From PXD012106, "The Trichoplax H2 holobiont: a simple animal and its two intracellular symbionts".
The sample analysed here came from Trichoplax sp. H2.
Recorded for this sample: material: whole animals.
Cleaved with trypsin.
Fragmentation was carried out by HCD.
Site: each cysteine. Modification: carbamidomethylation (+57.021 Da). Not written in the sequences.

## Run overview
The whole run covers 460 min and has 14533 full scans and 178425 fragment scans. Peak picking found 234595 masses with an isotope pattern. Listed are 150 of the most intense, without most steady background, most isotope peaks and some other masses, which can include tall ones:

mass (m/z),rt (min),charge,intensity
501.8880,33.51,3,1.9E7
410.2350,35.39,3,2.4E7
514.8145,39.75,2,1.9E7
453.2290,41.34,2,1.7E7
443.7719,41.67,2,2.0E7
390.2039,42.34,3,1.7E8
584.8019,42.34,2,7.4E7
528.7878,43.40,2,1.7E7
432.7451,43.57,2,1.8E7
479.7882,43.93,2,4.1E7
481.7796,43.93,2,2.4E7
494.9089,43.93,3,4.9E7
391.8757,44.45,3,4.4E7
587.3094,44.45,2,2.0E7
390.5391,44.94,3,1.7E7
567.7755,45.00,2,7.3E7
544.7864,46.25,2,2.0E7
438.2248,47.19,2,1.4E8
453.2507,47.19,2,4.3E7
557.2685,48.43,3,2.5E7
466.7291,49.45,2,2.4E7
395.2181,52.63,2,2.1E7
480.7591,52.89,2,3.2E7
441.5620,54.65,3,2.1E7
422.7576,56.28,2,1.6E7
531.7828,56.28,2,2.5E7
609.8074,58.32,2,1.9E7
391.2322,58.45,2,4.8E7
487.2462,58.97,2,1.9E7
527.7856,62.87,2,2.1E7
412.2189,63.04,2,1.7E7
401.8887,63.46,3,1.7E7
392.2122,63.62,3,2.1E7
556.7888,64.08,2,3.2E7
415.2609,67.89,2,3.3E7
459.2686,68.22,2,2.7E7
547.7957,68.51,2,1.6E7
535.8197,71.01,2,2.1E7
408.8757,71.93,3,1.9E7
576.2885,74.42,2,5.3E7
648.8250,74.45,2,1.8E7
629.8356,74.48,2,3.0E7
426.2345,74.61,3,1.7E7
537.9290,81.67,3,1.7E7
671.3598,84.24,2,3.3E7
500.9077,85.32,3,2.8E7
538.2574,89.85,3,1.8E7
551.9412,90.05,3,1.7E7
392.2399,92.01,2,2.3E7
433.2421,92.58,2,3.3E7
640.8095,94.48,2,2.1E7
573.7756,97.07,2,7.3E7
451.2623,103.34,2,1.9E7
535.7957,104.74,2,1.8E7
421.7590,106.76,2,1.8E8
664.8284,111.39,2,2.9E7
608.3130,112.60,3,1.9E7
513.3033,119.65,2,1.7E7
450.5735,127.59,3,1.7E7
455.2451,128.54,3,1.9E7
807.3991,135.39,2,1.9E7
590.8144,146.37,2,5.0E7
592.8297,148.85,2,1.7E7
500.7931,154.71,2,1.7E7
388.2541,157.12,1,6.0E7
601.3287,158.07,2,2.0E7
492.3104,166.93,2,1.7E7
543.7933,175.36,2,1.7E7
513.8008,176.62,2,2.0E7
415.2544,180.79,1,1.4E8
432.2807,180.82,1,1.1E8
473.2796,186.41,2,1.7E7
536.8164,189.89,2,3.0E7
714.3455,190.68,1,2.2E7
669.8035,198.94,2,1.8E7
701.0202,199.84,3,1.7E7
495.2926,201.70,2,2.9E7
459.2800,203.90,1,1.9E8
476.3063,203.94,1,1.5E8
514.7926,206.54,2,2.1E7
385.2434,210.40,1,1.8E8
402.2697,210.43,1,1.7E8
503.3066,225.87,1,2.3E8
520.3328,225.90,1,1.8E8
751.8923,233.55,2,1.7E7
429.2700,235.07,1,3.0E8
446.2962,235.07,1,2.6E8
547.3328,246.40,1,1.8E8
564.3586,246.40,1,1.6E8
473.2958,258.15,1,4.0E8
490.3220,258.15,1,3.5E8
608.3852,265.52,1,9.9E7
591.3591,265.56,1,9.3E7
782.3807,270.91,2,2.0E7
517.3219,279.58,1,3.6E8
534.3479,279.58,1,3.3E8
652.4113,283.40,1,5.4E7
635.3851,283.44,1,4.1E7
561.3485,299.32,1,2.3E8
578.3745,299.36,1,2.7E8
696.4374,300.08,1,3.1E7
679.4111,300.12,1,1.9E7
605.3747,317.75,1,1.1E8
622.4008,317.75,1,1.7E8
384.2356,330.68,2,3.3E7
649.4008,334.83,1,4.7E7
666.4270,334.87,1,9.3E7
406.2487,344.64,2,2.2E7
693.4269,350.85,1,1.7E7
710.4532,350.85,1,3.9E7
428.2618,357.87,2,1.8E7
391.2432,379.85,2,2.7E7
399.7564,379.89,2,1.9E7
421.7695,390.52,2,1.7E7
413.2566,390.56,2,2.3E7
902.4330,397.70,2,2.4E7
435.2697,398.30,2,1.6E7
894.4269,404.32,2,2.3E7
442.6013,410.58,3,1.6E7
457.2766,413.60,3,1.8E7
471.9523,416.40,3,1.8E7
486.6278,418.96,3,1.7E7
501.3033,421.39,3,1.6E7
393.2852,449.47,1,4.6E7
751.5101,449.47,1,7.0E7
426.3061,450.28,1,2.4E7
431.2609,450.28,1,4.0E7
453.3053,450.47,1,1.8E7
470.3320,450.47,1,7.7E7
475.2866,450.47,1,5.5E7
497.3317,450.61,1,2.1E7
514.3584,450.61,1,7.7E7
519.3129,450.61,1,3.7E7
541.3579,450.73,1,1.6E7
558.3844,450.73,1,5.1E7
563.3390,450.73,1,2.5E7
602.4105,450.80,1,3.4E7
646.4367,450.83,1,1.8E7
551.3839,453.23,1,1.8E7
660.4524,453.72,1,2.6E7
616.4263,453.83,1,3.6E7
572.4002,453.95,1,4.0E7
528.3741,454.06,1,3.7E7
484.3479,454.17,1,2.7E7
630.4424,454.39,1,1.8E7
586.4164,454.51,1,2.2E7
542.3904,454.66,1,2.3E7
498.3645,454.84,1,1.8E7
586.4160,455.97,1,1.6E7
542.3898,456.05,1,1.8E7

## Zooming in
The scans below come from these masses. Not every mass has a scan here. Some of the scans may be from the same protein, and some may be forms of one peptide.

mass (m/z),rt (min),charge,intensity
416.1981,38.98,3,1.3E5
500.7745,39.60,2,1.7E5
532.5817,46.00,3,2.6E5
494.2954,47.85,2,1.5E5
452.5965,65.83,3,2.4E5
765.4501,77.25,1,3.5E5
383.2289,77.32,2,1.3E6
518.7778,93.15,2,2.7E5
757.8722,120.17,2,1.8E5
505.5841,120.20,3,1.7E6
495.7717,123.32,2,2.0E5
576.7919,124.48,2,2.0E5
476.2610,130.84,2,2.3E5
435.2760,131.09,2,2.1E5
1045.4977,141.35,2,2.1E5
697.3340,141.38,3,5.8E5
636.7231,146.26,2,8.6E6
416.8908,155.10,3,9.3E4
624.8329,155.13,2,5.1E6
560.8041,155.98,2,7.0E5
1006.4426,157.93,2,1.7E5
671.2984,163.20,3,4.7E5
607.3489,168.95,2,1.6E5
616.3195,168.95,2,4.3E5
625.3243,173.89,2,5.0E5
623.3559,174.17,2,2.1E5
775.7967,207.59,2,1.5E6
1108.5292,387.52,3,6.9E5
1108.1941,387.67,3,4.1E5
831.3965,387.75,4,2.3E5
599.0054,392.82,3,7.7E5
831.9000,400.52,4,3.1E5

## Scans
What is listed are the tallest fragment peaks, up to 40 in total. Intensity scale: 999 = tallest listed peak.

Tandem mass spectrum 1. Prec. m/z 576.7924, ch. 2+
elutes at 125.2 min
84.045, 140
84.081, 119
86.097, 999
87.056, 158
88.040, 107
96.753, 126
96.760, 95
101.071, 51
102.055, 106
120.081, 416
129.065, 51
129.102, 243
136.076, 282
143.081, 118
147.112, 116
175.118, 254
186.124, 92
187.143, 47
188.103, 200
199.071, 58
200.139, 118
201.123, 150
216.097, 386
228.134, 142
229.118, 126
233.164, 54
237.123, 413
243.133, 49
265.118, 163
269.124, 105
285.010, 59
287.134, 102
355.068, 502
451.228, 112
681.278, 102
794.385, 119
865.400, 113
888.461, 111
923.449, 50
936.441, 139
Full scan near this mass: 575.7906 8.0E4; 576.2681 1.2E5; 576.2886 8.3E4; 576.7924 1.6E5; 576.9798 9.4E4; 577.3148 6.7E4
Peptide: TYLEEELQK
Probability: 0.90
Alternatives: none in contention
From: Kinase (TRIADDRAFT_27232, B3RYT3, Trichoplax adhaerens)
Marked peaks:
84.045  imm. E-18
84.081  imm. K-17
86.097  imm. L/I
101.071  imm. Q
102.055  imm. E
129.102  y1-18
136.076  imm. Y
147.112  y1
237.123  a2
265.118  b2
888.461  y7

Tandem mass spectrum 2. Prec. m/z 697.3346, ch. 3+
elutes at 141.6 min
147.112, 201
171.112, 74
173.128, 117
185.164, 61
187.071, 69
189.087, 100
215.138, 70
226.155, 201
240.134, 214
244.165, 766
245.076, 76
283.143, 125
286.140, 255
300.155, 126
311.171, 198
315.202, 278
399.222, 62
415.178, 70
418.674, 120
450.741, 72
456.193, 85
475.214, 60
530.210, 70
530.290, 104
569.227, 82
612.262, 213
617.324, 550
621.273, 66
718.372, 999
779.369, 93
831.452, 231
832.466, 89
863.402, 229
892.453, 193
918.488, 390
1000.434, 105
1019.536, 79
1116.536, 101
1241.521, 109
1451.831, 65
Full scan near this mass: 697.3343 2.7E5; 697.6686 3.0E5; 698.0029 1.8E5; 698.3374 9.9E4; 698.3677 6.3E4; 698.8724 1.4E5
Peptide: LGDEDGPSTGAATSLTSSQAPK
Probability: 0.99
Alternatives: none in contention
From: Uncharacterized protein (TRIADDRAFT_63499, B3RL52, Trichoplax adhaerens)
Marked peaks:
147.112  y1
171.112  b2
189.087  ST internal
215.138  LT internal
226.155  y2-18
244.165  y2
245.076  DE internal
286.140  b3
315.202  y3
415.178  b4
450.741  y9-18(2+)
530.210  b5
530.290  y5
617.324  y6
718.372  y7
831.452  y8
918.488  y9
1019.536  y10
1241.521  b14-18

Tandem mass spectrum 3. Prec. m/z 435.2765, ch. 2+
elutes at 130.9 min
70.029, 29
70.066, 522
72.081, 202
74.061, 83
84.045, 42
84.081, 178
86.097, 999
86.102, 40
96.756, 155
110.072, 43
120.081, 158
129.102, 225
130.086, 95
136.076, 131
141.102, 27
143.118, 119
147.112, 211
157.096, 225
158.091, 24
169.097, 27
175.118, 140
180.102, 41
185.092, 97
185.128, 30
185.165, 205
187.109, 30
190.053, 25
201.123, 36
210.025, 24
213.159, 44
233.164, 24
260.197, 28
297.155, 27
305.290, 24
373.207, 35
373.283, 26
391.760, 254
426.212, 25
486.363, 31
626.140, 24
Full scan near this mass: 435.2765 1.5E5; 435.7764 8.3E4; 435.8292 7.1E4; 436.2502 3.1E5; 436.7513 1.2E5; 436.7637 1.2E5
Peptide: SPAQILLK
Probability: 0.98
Alternatives: none in contention
From: NADP-dependent oxidoreductase domain-containing protein (TRIADDRAFT_50776, B3S6K1, Trichoplax adhaerens)
Marked peaks:
70.066  imm. P
84.045  imm. Q-17
84.081  imm. K-17
86.097  imm. L/I
129.102  y1-18
130.086  y1-17
141.102  PA-28 internal
147.112  y1
157.096  a2
169.097  PA internal
185.092  b2
260.197  y2
297.155  PAQ internal
373.283  y3
391.760  y7(2+)
486.363  y4

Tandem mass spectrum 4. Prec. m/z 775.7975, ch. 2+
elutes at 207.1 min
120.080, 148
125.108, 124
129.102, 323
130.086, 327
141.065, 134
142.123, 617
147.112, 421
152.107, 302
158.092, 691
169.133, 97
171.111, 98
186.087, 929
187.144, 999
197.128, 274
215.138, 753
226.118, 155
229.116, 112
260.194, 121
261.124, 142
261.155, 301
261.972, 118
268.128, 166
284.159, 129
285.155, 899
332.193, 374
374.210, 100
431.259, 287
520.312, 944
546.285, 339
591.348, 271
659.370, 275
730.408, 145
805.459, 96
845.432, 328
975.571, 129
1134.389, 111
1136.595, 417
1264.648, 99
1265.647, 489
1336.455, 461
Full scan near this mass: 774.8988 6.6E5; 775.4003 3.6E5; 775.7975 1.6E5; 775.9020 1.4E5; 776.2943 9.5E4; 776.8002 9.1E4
Peptide: unknown

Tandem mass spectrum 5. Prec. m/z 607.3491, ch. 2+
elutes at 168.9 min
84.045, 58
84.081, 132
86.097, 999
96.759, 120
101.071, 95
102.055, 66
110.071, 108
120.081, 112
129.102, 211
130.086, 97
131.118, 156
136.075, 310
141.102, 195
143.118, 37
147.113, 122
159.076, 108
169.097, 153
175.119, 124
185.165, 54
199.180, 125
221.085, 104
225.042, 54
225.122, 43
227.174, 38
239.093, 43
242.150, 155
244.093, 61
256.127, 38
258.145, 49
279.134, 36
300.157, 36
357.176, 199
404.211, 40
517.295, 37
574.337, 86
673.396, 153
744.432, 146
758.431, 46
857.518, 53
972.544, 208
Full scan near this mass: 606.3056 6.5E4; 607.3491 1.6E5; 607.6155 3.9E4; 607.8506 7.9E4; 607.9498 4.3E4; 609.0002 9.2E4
Peptide: LQDLAVSIAQR
Probability: 0.99
Alternatives: none in contention
From: Nuclear pore protein (TRIADDRAFT_49781, B3RJ10, Trichoplax adhaerens)
Marked peaks:
84.045  imm. Q-17
86.097  imm. L/I
101.071  imm. Q
175.119  y1
225.122  b2-17
242.150  b2
244.093  QD internal
258.145  AVS internal
300.157  DLA internal
357.176  b3
673.396  y6
744.432  y7
857.518  y8
972.544  y9

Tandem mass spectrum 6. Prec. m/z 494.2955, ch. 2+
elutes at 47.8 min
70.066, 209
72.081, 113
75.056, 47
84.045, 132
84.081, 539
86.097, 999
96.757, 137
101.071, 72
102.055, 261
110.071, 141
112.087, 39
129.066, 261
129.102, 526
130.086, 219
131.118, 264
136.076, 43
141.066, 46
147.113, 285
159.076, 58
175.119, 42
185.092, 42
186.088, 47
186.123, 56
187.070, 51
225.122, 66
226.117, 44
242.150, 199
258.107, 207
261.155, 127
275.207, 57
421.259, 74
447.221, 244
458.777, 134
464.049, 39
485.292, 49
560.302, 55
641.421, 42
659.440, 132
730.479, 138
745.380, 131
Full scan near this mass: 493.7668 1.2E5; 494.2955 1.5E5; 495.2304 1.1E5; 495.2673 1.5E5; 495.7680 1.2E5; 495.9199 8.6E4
Peptide: AGEAGTILKK
Probability: 0.90
Alternatives: none in contention
From: Kinase (TRIADDRAFT_27232, B3RYT3, Trichoplax adhaerens)
Marked peaks:
84.045  imm. E-18
84.081  imm. K-17
86.097  imm. L/I
101.071  a2
102.055  imm. E
129.066  b2
129.102  y1-18
130.086  y1-17
141.066  GT-18 internal
147.113  y1
159.076  GT internal
187.070  GE internal
258.107  b3
275.207  y2
421.259  y8-18(2+)
458.777  y9(2+)
485.292  precursor-18(2+)
659.440  y6
730.479  y7

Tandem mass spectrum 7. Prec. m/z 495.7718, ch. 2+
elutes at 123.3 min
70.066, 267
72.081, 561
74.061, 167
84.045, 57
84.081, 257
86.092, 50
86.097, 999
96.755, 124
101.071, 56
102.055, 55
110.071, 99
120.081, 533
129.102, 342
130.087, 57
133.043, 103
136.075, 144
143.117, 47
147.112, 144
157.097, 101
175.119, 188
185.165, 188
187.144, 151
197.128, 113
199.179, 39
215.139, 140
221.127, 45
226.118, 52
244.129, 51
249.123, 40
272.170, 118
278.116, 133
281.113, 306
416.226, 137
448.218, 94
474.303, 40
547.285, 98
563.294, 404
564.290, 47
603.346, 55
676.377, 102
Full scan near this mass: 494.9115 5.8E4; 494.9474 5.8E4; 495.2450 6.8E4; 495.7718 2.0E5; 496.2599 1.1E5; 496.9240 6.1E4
Peptide: VGSAIFGSRP
Probability: 0.99
Alternatives: none in contention
From: Pyridoxal phosphate homeostasis protein (TRIADDRAFT_61518, B3SB77, Trichoplax adhaerens)
Marked peaks:
70.066  imm. P
72.081  imm. V
86.097  imm. L/I
120.081  imm. F
129.102  a2
157.097  b2
226.118  b3-18
244.129  b3
272.170  y2
416.226  y4
563.294  y5
676.377  y6

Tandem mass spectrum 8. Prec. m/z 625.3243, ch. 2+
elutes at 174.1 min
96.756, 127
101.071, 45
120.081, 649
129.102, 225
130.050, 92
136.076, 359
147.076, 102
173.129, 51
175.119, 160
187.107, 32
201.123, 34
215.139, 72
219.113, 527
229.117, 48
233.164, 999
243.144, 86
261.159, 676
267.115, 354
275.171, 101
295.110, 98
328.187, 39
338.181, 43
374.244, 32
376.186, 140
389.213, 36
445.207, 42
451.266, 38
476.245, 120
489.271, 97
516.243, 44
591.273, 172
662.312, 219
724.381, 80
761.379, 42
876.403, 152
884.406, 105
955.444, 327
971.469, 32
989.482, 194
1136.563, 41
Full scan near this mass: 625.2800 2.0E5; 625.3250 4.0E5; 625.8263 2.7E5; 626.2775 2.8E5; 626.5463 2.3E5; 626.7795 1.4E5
Peptide: IFLDVAN[Deamidated]SNKQ
Probability: 0.99
Alternatives: none in contention
From: SnoaL-like domain-containing protein (TRIADDRAFT_63888, B3RW03, Trichoplax adhaerens)
Marked peaks:
101.071  imm. Q
120.081  imm. F
130.050  y1-17
147.076  y1
201.123  LD-28 internal
229.117  LD internal
233.164  a2
243.144  NK internal
261.159  b2
275.171  y2
328.187  LDV internal
374.244  b3
376.186  FLD internal
389.213  y3
445.207  N[Deamidated]SNK internal
476.245  y4
489.271  b4
591.273  y5
662.312  y6
761.379  y7
876.403  y8
971.469  y9-18
989.482  y9
1136.563  y10

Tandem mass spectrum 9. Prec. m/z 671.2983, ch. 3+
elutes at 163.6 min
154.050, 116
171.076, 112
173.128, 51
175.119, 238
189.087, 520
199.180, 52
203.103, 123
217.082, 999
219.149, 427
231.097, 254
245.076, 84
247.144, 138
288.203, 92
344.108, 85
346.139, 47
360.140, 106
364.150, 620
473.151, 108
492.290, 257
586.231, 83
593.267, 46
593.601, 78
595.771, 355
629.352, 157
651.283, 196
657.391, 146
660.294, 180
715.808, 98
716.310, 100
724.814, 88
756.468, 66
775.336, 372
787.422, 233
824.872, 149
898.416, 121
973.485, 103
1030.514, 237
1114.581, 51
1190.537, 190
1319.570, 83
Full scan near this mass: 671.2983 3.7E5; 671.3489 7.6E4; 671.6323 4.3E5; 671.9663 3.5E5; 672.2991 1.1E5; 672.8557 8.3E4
Peptide: SEFVTEECGGEGTHGFLR
Probability: 0.99
Alternatives: none in contention
From: SnoaL-like domain-containing protein (TRIADDRAFT_63888, B3RW03, Trichoplax adhaerens)
Marked peaks:
175.119  y1
189.087  a2
203.103  TE-28 internal
217.082  b2
219.149  FV-28 internal
231.097  TE internal
247.144  FV internal
288.203  y2
346.139  b3-18
360.140  TEE internal
364.150  b3
492.290  y4
595.771  y11(2+)
629.352  y5
651.283  y12-18(2+)
660.294  y12(2+)
715.808  y13-18(2+)
716.310  y13-18(2+) iso1
724.814  y13(2+)
775.336  y14(2+)
787.422  y7
824.872  y15(2+)
973.485  y9
1030.514  y10
1190.537  y11
1319.570  y12

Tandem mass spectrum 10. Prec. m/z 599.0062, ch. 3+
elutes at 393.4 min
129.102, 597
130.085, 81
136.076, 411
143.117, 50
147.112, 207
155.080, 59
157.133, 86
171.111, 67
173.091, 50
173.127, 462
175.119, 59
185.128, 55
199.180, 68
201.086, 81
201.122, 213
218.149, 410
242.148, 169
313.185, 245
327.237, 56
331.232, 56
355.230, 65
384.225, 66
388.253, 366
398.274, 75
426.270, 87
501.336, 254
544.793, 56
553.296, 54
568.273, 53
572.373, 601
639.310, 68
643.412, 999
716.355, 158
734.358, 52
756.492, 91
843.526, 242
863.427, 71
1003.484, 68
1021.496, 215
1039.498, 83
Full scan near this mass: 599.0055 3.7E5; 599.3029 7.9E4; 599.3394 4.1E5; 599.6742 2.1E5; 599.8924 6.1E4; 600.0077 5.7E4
Peptide: EAIKEYFASLAALGIAK
Probability: 0.99
Alternatives: none in contention
From: SnoaL-like domain-containing protein (TRIADDRAFT_63888, B3RW03, Trichoplax adhaerens)
Marked peaks:
129.102  y1-18
130.085  y1-17
136.076  imm. Y
143.117  LG-28 internal
147.112  y1
157.133  AI-28 internal
171.111  LG internal
173.091  a2
185.128  AI internal
201.086  b2
201.122  y2-17
218.149  y2
242.148  ALG internal
313.185  AALG internal
331.232  y3
355.230  ALGI internal
388.253  y4
501.336  y5
553.296  b5-18
568.273  KEYF internal
572.373  y6
643.412  y7
716.355  b6-18
756.492  y8
843.526  y9
863.427  b7-18
1021.496  b9-18
1039.498  b9

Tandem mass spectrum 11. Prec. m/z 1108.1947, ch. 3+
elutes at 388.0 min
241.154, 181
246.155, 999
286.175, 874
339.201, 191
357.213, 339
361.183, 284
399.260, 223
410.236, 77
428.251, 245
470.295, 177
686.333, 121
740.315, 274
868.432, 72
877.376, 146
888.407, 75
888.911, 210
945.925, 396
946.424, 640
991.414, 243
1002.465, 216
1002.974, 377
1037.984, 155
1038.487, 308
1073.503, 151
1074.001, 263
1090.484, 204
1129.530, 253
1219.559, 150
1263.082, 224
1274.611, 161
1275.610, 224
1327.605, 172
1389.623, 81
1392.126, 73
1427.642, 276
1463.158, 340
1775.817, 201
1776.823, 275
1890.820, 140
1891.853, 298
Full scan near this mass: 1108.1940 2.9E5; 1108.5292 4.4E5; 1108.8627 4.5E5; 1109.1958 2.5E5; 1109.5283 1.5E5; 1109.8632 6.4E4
Peptide: TAIIAAEESYEAAINGTDLDAIVNHYTDDAR
Probability: 0.90
Alternatives: none in contention
From: SnoaL-like domain-containing protein (TRIADDRAFT_63888, B3RW03, Trichoplax adhaerens)
Marked peaks:
246.155  y2
286.175  b3
361.183  y3
399.260  b4
470.295  b5
740.315  y6
868.432  b9-18
877.376  y7
888.407  y16(2+)
991.414  y8
1090.484  y9
1274.611  y11
1275.610  y11 iso1
1389.623  y12
1775.817  y16
1776.823  y16 iso1

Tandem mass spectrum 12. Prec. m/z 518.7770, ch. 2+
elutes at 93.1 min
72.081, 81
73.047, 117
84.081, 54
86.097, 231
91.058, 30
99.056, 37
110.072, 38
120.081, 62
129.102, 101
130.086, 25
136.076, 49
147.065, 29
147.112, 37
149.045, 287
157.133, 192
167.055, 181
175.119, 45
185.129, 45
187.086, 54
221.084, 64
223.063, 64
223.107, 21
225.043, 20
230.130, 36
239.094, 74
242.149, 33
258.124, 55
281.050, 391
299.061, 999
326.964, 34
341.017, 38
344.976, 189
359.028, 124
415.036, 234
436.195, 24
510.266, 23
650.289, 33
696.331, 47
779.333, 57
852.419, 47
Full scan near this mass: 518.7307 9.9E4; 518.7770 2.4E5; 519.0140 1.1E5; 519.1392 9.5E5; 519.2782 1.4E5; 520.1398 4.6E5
Peptide: AIGVSNFNSK
Probability: 0.90
Alternatives: none in contention
From: NADP-dependent oxidoreductase domain-containing protein (TRIADDRAFT_50776, B3S6K1, Trichoplax adhaerens)
Marked peaks:
72.081  imm. V
84.081  imm. K-17
86.097  imm. L/I
120.081  imm. F
129.102  y1-18
130.086  y1-17
147.112  y1
157.133  a2
185.129  b2
242.149  b3
510.266  precursor-17(2+)
696.331  y6
852.419  y8

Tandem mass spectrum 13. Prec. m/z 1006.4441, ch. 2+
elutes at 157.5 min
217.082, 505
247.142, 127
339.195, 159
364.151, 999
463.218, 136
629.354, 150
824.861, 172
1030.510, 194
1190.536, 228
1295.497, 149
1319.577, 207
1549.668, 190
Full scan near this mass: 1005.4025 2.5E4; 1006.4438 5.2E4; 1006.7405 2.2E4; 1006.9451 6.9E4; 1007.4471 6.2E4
Same neutral mass as scan 9, at another charge, but 6 min earlier. The peaks in common include scan 9's b2, b3, y5, y10, y11 and y12.
Peptide: SEFVTEECGGEGTHGFLR
Probability: 0.90
Alternatives: none in contention
From: SnoaL-like domain-containing protein (TRIADDRAFT_63888, B3RW03, Trichoplax adhaerens)
Marked peaks:
217.082  b2
247.142  FV internal
364.151  b3
463.218  b4
629.354  y5
1030.510  y10
1190.536  y11
1319.577  y12
1549.668  y14

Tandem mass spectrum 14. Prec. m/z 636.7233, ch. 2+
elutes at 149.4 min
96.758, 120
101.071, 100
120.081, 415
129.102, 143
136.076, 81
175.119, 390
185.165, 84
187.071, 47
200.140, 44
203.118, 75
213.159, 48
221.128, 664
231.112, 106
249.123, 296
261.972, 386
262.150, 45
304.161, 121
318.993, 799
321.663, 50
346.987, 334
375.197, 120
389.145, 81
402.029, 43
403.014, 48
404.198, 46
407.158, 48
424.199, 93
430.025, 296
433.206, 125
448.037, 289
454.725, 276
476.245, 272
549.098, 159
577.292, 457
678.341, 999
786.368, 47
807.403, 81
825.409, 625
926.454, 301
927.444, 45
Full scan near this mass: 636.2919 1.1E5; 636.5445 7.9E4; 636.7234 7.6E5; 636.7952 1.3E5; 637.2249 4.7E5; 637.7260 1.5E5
Peptide: no peptide assigned

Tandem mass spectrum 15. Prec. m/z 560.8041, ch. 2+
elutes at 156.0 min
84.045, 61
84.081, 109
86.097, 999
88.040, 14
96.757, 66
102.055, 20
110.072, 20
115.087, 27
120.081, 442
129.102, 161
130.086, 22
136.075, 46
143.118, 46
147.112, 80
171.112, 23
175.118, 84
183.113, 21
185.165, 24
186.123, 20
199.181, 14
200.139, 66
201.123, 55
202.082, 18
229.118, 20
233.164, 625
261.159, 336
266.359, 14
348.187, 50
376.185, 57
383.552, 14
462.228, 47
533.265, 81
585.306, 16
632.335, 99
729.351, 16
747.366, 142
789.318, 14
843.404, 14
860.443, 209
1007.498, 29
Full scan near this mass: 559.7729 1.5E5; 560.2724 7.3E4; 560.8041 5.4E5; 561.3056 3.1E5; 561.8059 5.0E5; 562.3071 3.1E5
Relative to scan 8, the neutral mass is about 129.04 Da lighter. The peaks in common include scan 8's b2. Shifted by that mass: that scan's y5 to 462.228 (y4 here), y6 to 533.265 (y5 here), y7 to 632.335 (y6 here), y8 to 747.366 (y7 here).
Peptide: IFLDVANSNK
Probability: 0.99
Alternatives: none in contention
From: SnoaL-like domain-containing protein (TRIADDRAFT_63888, B3RW03, Trichoplax adhaerens)
Marked peaks:
84.081  imm. K-17
86.097  imm. L/I
88.040  imm. D
120.081  imm. F
129.102  y1-18
130.086  y1-17
143.118  VA-28 internal
147.112  y1
171.112  VA internal
201.123  LD-28 internal
202.082  NS internal
229.118  LD internal
233.164  a2
261.159  b2
348.187  y3
376.185  FLD internal
462.228  y4
533.265  y5
632.335  y6
729.351  y7-18
747.366  y7
860.443  b8

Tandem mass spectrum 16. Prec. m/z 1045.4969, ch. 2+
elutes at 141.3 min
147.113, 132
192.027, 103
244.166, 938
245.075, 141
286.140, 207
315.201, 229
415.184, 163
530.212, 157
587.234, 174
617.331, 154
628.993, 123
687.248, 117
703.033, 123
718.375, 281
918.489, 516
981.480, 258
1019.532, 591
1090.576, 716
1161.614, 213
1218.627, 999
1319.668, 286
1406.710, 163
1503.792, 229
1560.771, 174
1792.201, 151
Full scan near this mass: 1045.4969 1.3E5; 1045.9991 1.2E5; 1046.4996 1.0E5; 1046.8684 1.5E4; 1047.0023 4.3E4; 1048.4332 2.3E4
The same neutral mass as scan 2, at another charge and at about the same time. Recurring here: scan 2's b5, y1, y2, y3, y6, y7, y9 and y10.
Peptide: LGDEDGPSTGAATSLTSSQAPK
Probability: 0.99
Alternatives: none in contention
From: Uncharacterized protein (TRIADDRAFT_63499, B3RL52, Trichoplax adhaerens)
Marked peaks:
147.113  y1
244.166  y2
245.075  DE internal
286.140  b3
315.201  y3
415.184  b4
530.212  b5
587.234  b6
617.331  y6
718.375  y7
918.489  y9
1019.532  y10
1090.576  y11
1161.614  y12
1218.627  y13
1319.668  y14
1406.710  y15
1503.792  y16
1560.771  y17

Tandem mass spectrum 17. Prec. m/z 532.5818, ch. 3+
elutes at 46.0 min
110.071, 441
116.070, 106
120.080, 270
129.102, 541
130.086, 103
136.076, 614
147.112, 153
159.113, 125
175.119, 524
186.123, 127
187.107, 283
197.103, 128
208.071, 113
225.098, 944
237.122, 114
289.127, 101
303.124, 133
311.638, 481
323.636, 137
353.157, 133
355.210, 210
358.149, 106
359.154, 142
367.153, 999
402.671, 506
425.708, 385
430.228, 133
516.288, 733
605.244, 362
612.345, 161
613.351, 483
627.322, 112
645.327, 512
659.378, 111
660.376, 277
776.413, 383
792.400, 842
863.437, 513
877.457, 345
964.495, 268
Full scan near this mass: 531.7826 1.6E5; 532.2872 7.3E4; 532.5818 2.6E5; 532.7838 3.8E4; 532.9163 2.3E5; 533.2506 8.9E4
Peptide: SHQDHQAFEGVNAR
Probability: 0.99
Alternatives: none in contention
From: Eukaryotic translation initiation factor 4E type 3 (TRIADDRAFT_23632, B3RUJ7, Trichoplax adhaerens)
Marked peaks:
110.071  imm. H
120.080  imm. F
175.119  y1
197.103  a2
225.098  b2
303.124  b5(2+)
353.157  b3
358.149  b6-18(2+)
367.153  b6(2+)
402.671  b7(2+)
516.288  y5
605.244  b5
627.322  y6-18
645.327  y6
792.400  y7
863.437  y8

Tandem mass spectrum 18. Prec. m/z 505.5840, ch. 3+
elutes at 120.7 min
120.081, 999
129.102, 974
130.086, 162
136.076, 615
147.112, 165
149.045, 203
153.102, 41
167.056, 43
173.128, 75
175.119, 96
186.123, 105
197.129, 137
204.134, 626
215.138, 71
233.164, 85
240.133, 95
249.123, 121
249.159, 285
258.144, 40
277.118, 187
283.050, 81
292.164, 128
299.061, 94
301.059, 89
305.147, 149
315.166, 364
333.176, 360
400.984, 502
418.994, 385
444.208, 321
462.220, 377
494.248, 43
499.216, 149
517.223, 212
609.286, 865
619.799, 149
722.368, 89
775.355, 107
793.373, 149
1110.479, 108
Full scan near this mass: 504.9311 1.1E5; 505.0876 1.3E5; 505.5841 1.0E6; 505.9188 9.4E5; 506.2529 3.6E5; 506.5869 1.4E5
Peptide: LYKEDGSLFEEGK
Probability: 0.99
Alternatives: none in contention
From: SnoaL-like domain-containing protein (TRIADDRAFT_63888, B3RW03, Trichoplax adhaerens)
Marked peaks:
120.081  imm. F
129.102  y1-18
130.086  y1-17
136.076  imm. Y
147.112  y1
186.123  y2-18
204.134  y2
240.133  KE-18 internal
249.123  FE-28 internal
249.159  a2
258.144  KE internal
277.118  FE internal
292.164  YK internal
305.147  y5(2+)
315.166  y3-18
333.176  y3
444.208  y4-18
462.220  y4
609.286  y5
619.799  y11(2+)
722.368  y6
775.355  b7-18
793.373  b7
1110.479  y10

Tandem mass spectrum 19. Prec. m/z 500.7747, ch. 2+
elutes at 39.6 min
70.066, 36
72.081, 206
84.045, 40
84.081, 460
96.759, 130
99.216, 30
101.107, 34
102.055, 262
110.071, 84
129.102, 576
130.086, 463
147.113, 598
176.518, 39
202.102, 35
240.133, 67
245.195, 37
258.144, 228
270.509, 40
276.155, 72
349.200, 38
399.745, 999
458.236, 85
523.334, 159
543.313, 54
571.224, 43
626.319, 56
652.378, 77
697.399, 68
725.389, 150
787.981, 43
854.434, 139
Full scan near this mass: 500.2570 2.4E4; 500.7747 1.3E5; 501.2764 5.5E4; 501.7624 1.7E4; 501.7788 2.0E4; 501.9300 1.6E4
Peptide: SDVRPAVEK
Probability: 0.99
Alternatives: none in contention
From: NADP-dependent oxidoreductase domain-containing protein (TRIADDRAFT_50776, B3S6K1, Trichoplax adhaerens)
Marked peaks:
70.066  imm. P
72.081  imm. V
84.045  imm. E-18
84.081  imm. K-17
101.107  imm. K
102.055  imm. E
129.102  y1-18
130.086  y1-17
147.113  y1
258.144  y2-18
276.155  y2
399.745  y7(2+)
458.236  b4
543.313  y5
626.319  b6
697.399  a7
725.389  b7
854.434  b8

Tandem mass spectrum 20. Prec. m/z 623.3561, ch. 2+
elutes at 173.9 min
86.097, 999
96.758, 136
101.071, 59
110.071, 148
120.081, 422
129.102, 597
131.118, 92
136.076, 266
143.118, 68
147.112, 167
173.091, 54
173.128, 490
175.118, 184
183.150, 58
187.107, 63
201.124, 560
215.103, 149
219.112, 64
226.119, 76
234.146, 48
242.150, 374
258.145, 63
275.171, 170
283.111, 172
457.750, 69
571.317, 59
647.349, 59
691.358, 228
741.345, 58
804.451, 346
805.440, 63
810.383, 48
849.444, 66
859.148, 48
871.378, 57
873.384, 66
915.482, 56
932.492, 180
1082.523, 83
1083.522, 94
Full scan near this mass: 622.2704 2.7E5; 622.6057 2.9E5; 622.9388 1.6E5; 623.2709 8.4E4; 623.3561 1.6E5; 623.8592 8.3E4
Peptide: SLLQISETVQK
Probability: 0.99
Alternatives: none in contention
From: Nuclear pore protein (TRIADDRAFT_49781, B3RJ10, Trichoplax adhaerens)
Marked peaks:
86.097  imm. L/I
101.071  imm. Q
129.102  y1-18
147.112  y1
173.128  a2
201.124  b2
242.150  LQ internal
258.145  y2-17
275.171  y2
457.750  y8-18(2+)
571.317  y10-17(2+)
691.358  y6
804.451  y7
915.482  y8-17
932.492  y8

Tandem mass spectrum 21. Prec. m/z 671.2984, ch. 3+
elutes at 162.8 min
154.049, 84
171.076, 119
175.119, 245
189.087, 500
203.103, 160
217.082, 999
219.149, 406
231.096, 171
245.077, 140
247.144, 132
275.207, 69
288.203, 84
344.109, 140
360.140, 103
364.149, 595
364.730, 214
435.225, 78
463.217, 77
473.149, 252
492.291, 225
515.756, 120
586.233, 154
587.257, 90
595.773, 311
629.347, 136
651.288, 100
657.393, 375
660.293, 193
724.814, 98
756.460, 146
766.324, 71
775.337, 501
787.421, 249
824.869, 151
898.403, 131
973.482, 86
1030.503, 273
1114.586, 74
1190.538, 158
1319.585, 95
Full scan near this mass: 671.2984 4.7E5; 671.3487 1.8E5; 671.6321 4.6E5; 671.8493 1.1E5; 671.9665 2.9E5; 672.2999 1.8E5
The same neutral mass as scan 13, at another charge, but 5 min later. The peaks in common include that scan's b2, b3, b4, y5, y10, y11 and y12.
Peptide: SEFVTEECGGEGTHGFLR
Probability: 0.99
Alternatives: none in contention
From: SnoaL-like domain-containing protein (TRIADDRAFT_63888, B3RW03, Trichoplax adhaerens)
Marked peaks:
175.119  y1
189.087  a2
203.103  TE-28 internal
217.082  b2
219.149  FV-28 internal
231.096  TE internal
247.144  FV internal
288.203  y2
360.140  TEE internal
364.149  b3
435.225  a4
463.217  b4
492.291  y4
515.756  y10(2+)
587.257  y11-17(2+)
595.773  y11(2+)
629.347  y5
651.288  y12-18(2+)
660.293  y12(2+)
724.814  y13(2+)
775.337  y14(2+)
787.421  y7
824.869  y15(2+)
898.403  y16(2+)
973.482  y9
1030.503  y10
1190.538  y11
1319.585  y12

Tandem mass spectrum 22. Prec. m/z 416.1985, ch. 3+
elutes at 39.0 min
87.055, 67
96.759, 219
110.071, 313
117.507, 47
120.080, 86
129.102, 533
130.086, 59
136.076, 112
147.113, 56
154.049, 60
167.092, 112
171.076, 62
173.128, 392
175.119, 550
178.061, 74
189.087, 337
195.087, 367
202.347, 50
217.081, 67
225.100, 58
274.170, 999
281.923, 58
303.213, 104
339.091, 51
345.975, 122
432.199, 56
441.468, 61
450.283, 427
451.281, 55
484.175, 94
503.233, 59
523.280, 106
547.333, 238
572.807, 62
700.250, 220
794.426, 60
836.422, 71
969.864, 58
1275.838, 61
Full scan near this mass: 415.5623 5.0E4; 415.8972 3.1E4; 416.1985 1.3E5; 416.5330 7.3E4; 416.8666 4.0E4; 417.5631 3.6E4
Peptide: SEGHSSDPFKR
Probability: 0.99
Alternatives: none in contention
From: Nuclear pore protein (TRIADDRAFT_49781, B3RJ10, Trichoplax adhaerens)
Marked peaks:
110.071  imm. H
120.080  imm. F
167.092  GH-28 internal
175.119  y1
189.087  a2
195.087  GH internal
217.081  b2
274.170  y4(2+)
303.213  y2
450.283  y3
547.333  y4
700.250  b7
836.422  y7

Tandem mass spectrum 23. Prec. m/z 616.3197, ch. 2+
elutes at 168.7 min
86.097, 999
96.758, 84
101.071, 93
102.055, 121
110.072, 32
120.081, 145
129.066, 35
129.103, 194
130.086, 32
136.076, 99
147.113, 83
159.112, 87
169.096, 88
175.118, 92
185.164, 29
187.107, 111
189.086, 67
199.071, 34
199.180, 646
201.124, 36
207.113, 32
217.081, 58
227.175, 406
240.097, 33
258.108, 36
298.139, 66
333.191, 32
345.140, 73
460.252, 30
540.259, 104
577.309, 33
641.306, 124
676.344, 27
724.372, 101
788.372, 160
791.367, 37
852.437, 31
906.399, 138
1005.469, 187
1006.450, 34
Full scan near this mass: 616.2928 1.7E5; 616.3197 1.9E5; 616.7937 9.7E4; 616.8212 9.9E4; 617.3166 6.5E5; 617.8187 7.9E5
Peptide: LLVDDSGAQWK
Probability: 0.99
Alternatives: none in contention
From: ornithine decarboxylase (TRIADDRAFT_31473, B3S9G7, Trichoplax adhaerens)
Marked peaks:
86.097  imm. L/I
101.071  imm. Q
129.066  GA internal
129.103  y1-18
130.086  y1-17
147.113  y1
199.180  a2
227.175  b2
333.191  y2
676.344  y6
791.367  y7
906.399  y8
1005.469  y9

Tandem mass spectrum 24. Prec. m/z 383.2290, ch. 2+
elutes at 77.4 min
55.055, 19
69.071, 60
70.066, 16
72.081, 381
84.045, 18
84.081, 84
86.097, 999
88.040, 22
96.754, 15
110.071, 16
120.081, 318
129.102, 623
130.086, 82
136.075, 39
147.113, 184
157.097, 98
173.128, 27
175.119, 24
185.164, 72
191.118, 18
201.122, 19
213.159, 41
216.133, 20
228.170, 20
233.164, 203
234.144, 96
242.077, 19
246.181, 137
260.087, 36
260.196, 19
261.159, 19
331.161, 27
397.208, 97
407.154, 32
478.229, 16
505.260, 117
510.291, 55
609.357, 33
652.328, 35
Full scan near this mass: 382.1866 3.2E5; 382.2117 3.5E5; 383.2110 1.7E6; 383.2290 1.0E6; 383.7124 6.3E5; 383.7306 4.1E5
Peptide: GVVLYSK
Probability: 0.98
Alternatives: none in contention
From: SnoaL-like domain-containing protein (TRIADDRAFT_63888, B3RW03, Trichoplax adhaerens)
Marked peaks:
72.081  imm. V
84.081  imm. K-17
86.097  imm. L/I
129.102  a2
130.086  y1-17
136.075  imm. Y
147.113  y1
157.097  b2
185.164  VL-28 internal
213.159  VL internal
216.133  y2-18
228.170  a3
234.144  y2
397.208  y3
510.291  y4
609.357  y5

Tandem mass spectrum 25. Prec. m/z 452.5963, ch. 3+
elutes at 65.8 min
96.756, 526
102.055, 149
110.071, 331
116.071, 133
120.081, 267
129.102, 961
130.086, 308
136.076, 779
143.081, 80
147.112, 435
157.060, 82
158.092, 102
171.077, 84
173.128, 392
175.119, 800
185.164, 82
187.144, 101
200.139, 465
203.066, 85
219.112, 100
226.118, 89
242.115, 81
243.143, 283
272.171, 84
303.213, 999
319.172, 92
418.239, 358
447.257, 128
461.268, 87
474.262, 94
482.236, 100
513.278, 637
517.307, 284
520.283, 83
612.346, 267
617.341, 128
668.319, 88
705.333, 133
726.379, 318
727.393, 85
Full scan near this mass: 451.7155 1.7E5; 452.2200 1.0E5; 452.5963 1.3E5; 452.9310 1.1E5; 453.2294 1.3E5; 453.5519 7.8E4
Peptide: GREVAVNLVDKR
Probability: 0.99
Alternatives: none in contention
From: Uncharacterized protein (TRIADDRAFT_63499, B3RL52, Trichoplax adhaerens)
Marked peaks:
102.055  imm. E
158.092  y1-17
175.119  y1
303.213  y2
418.239  y3
513.278  b5
517.307  y4
612.346  b6
726.379  b7

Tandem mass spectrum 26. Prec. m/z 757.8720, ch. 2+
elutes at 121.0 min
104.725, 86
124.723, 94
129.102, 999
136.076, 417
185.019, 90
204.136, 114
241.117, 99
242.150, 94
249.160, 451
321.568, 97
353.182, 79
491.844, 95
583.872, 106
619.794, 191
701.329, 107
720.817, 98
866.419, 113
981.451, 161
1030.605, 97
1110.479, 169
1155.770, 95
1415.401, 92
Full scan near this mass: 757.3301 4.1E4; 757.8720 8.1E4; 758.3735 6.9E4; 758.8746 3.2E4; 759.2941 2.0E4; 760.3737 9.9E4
Same neutral mass as scan 18, at another charge and at about the same time. Shared peaks include scan 18's y2, y10 and y11(2+).
Peptide: LYKEDGSLFEEGK
Probability: 0.99
Alternatives: none in contention
From: SnoaL-like domain-containing protein (TRIADDRAFT_63888, B3RW03, Trichoplax adhaerens)
Marked peaks:
129.102  y1-18
136.076  imm. Y
204.136  y2
249.160  a2
353.182  y6-17(2+)
619.794  y11(2+)
701.329  y12(2+)
866.419  y8
981.451  y9
1110.479  y10

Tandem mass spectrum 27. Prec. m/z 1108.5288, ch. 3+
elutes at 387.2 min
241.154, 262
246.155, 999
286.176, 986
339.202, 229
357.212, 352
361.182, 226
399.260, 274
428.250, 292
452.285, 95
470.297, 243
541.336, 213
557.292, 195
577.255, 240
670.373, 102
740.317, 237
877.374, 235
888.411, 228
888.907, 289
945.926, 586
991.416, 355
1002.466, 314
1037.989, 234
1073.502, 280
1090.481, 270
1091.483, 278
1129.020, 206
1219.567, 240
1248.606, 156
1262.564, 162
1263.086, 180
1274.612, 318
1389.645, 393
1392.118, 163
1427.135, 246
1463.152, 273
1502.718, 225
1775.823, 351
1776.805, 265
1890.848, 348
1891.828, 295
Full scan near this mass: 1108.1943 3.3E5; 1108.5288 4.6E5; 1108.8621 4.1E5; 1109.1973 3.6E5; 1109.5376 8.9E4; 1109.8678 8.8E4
Against scan 11, the neutral mass is about 1.00 Da heavier. Shared peaks include scan 11's y6, y7, y8, y9, y11, y12, y16 and y16(2+).
Peptide: TAIIAAEESYEAAIN[Deamidated]GTDLDAIVNHYTDDAR
Probability: 0.85
Alternatives: something else (0.15)
From: SnoaL-like domain-containing protein (TRIADDRAFT_63888, B3RW03, Trichoplax adhaerens)
Marked peaks:
246.155  y2
286.176  b3
361.182  y3
399.260  b4
452.285  b5-18
470.297  b5
541.336  b6
577.255  y5
670.373  b7
740.317  y6
877.374  y7
888.411  y16(2+)
888.907  y16(2+) iso1
945.926  y17(2+)
991.416  y8
1002.466  y18(2+)
1037.989  y19(2+)
1073.502  y20(2+)
1090.481  y9
1091.483  y9 iso1
1129.020  y21-18(2+)
1219.567  y22(2+)
1263.086  y23(2+)
1274.612  y11
1389.645  y12
1392.118  y25(2+)
1463.152  y27(2+)
1502.718  y13
1775.823  y16
1890.848  y17

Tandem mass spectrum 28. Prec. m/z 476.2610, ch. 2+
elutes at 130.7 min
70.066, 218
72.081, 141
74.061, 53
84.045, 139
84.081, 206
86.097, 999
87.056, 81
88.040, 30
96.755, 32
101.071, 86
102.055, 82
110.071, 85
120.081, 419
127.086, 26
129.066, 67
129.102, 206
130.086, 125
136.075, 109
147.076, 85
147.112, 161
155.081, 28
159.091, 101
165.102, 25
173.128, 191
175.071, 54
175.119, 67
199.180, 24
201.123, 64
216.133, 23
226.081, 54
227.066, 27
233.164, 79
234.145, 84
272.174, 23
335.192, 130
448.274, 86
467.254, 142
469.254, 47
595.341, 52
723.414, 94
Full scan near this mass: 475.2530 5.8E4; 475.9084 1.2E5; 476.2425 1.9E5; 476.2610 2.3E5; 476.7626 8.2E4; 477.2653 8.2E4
Peptide: QDLFITSK
Probability: 0.99
Alternatives: none in contention
From: NADP-dependent oxidoreductase domain-containing protein (TRIADDRAFT_50776, B3S6K1, Trichoplax adhaerens)
Marked peaks:
74.061  imm. T
84.045  imm. Q-17
84.081  imm. K-17
86.097  imm. L/I
88.040  imm. D
101.071  a1
120.081  imm. F
129.102  y1-18
130.086  y1-17
147.112  y1
216.133  y2-18
226.081  b2-18
227.066  b2-17
234.145  y2
335.192  y3
448.274  y4
467.254  precursor-18(2+)
595.341  y5

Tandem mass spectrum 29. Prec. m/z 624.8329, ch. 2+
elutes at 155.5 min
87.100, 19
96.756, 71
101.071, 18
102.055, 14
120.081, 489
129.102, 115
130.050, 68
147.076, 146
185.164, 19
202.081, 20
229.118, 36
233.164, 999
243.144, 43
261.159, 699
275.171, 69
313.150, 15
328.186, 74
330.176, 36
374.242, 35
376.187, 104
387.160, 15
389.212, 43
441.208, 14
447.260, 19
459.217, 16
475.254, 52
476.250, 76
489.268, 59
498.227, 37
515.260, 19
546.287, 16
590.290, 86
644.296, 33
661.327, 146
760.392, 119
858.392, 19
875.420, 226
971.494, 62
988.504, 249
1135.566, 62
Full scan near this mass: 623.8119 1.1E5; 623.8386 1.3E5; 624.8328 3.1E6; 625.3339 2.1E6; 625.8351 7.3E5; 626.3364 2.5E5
Against scan 8, the neutral mass is about 0.98 Da lighter. Recurring here: scan 8's b2, b3, b4, y1, y2, y3 and y4. Moved by the same mass: that scan's y5 to 590.290, y6 to 661.327, y7 to 760.392, y8 to 875.420, y9 to 988.504.
Peptide: IFLDVANSNKQ
Probability: 0.99
Alternatives: none in contention
From: SnoaL-like domain-containing protein (TRIADDRAFT_63888, B3RW03, Trichoplax adhaerens)
Marked peaks:
101.071  imm. Q
120.081  imm. F
130.050  y1-17
147.076  y1
202.081  NS internal
229.118  LD internal
233.164  a2
243.144  NK internal
261.159  b2
275.171  y2
328.186  LDV internal
330.176  SNK internal
374.242  b3
376.187  FLD internal
387.160  ANSN internal
389.212  y3
459.217  y4-17
475.254  FLDV internal
476.250  y4
489.268  b4
590.290  y5
644.296  y6-17
661.327  y6
760.392  y7
858.392  y8-17
875.420  y8
988.504  y9
1135.566  y10

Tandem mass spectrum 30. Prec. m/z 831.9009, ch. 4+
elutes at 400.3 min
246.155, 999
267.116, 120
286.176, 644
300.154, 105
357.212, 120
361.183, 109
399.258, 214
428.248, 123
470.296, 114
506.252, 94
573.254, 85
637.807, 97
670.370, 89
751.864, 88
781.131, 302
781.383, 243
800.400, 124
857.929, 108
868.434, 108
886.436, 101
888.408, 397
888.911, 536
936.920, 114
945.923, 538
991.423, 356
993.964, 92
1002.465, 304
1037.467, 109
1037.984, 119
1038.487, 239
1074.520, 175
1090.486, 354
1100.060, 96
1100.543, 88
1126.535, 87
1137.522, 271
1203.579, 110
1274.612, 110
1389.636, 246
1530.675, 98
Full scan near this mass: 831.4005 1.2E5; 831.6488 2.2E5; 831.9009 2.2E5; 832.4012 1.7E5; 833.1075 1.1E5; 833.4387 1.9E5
Peptide: TAIIAAEESYEAAIN[Deamidated]GTDLDAIVNHYTDDAR at M+1
Probability: 0.90
Alternatives: none in contention
From: SnoaL-like domain-containing protein (TRIADDRAFT_63888, B3RW03, Trichoplax adhaerens)
Marked peaks:
246.155  y2
286.176  b3
300.154  AIN[Deamidated] internal
361.183  y3
399.258  b4
470.296  b5
637.807  y11(2+)
670.370  b7
751.864  y13(2+)
868.434  b9-18
888.408  y16(2+)
888.911  y16(2+) iso1
936.920  y17-18(2+)
945.923  y17(2+)
991.423  y8
993.964  y18-17(2+)
1002.465  y18(2+)
1037.984  y19(2+)
1038.487  y19(2+) iso1
1090.486  y9
1203.579  y10
1274.612  y11
1389.636  y12

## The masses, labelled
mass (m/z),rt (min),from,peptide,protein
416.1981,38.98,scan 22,SEGHSSDPFKR,Nuclear pore protein (B3RJ10)
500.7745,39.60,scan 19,SDVRPAVEK,NADP-dependent oxidoreductase domain-containing protein (B3S6K1)
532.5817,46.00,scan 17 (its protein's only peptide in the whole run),SHQDHQAFEGVNAR,Eukaryotic translation initiation factor 4E type 3 (B3RUJ7) (rests on one peptide)
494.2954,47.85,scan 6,AGEAGTILKK,Kinase (B3RYT3)
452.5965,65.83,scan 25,GREVAVNLVDKR,Uncharacterized protein (B3RL52)
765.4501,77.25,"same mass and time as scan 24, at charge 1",GVVLYSK,SnoaL-like domain-containing protein (B3RW03)
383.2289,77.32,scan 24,GVVLYSK,SnoaL-like domain-containing protein (B3RW03)
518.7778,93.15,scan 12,AIGVSNFNSK,NADP-dependent oxidoreductase domain-containing protein (B3S6K1)
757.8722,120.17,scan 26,LYKEDGSLFEEGK,SnoaL-like domain-containing protein (B3RW03)
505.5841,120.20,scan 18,LYKEDGSLFEEGK,SnoaL-like domain-containing protein (B3RW03)
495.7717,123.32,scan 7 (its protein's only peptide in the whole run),VGSAIFGSRP,Pyridoxal phosphate homeostasis protein (B3SB77) (rests on one peptide)
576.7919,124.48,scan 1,TYLEEELQK,Kinase (B3RYT3)
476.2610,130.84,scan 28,QDLFITSK,NADP-dependent oxidoreductase domain-containing protein (B3S6K1)
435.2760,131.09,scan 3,SPAQILLK,NADP-dependent oxidoreductase domain-containing protein (B3S6K1)
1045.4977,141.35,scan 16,LGDEDGPSTGAATSLTSSQAPK,Uncharacterized protein (B3RL52)
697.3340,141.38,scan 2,LGDEDGPSTGAATSLTSSQAPK,Uncharacterized protein (B3RL52)
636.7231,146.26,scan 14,unknown,-
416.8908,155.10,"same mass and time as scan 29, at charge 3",IFLDVANSNKQ,SnoaL-like domain-containing protein (B3RW03)
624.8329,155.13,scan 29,IFLDVANSNKQ,SnoaL-like domain-containing protein (B3RW03)
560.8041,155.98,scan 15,IFLDVANSNK,SnoaL-like domain-containing protein (B3RW03)
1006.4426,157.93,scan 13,SEFVTEECGGEGTHGFLR,SnoaL-like domain-containing protein (B3RW03)
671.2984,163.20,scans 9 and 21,SEFVTEECGGEGTHGFLR,SnoaL-like domain-containing protein (B3RW03)
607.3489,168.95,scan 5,LQDLAVSIAQR,Nuclear pore protein (B3RJ10)
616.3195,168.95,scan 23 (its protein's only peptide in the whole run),LLVDDSGAQWK,ornithine decarboxylase (B3S9G7) (rests on one peptide)
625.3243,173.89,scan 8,IFLDVAN[Deamidated]SNKQ,SnoaL-like domain-containing protein (B3RW03)
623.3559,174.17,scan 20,SLLQISETVQK,Nuclear pore protein (B3RJ10)
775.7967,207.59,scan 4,unknown,-
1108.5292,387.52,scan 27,TAIIAAEESYEAAIN[Deamidated]GTDLDAIVNHYTDDAR,SnoaL-like domain-containing protein (B3RW03)
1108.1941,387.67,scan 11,TAIIAAEESYEAAINGTDLDAIVNHYTDDAR,SnoaL-like domain-containing protein (B3RW03)
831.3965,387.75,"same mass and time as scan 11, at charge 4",TAIIAAEESYEAAINGTDLDAIVNHYTDDAR,SnoaL-like domain-containing protein (B3RW03)
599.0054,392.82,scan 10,EAIKEYFASLAALGIAK,SnoaL-like domain-containing protein (B3RW03)
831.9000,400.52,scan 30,TAIIAAEESYEAAIN[Deamidated]GTDLDAIVNHYTDDAR at M+1,SnoaL-like domain-containing protein (B3RW03)

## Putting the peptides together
- Scans 1 and 6: 2 peptides of Kinase (TRIADDRAFT_27232, B3RYT3, Trichoplax adhaerens). These scans cover residues 29-38 and 97-105 of its 343 residues.
- Scans 2, 16 and 25: 2 peptides of Uncharacterized protein (TRIADDRAFT_63499, B3RL52, Trichoplax adhaerens). These scans cover residues 165-186 and 239-250 of its 426 residues.
- Scans 3, 12, 19 and 28: 4 peptides of NADP-dependent oxidoreductase domain-containing protein (TRIADDRAFT_50776, B3S6K1, Trichoplax adhaerens). These scans cover residues 59-66, 75-83, 146-155 and 232-239 of its 322 residues.
- Scans 5, 20 and 22: 3 peptides of Nuclear pore protein (TRIADDRAFT_49781, B3RJ10, Trichoplax adhaerens). These scans cover residues 36-46, 379-389 and 667-677 of its 828 residues.
- Scans 8, 9, 10, 11, 13, 15, 18, 21, 24, 26, 27, 29 and 30: 7 peptides of SnoaL-like domain-containing protein (TRIADDRAFT_63888, B3RW03, Trichoplax adhaerens). These scans cover residues 6-36, 49-83, 88-107 and 115-125 of its 125 residues.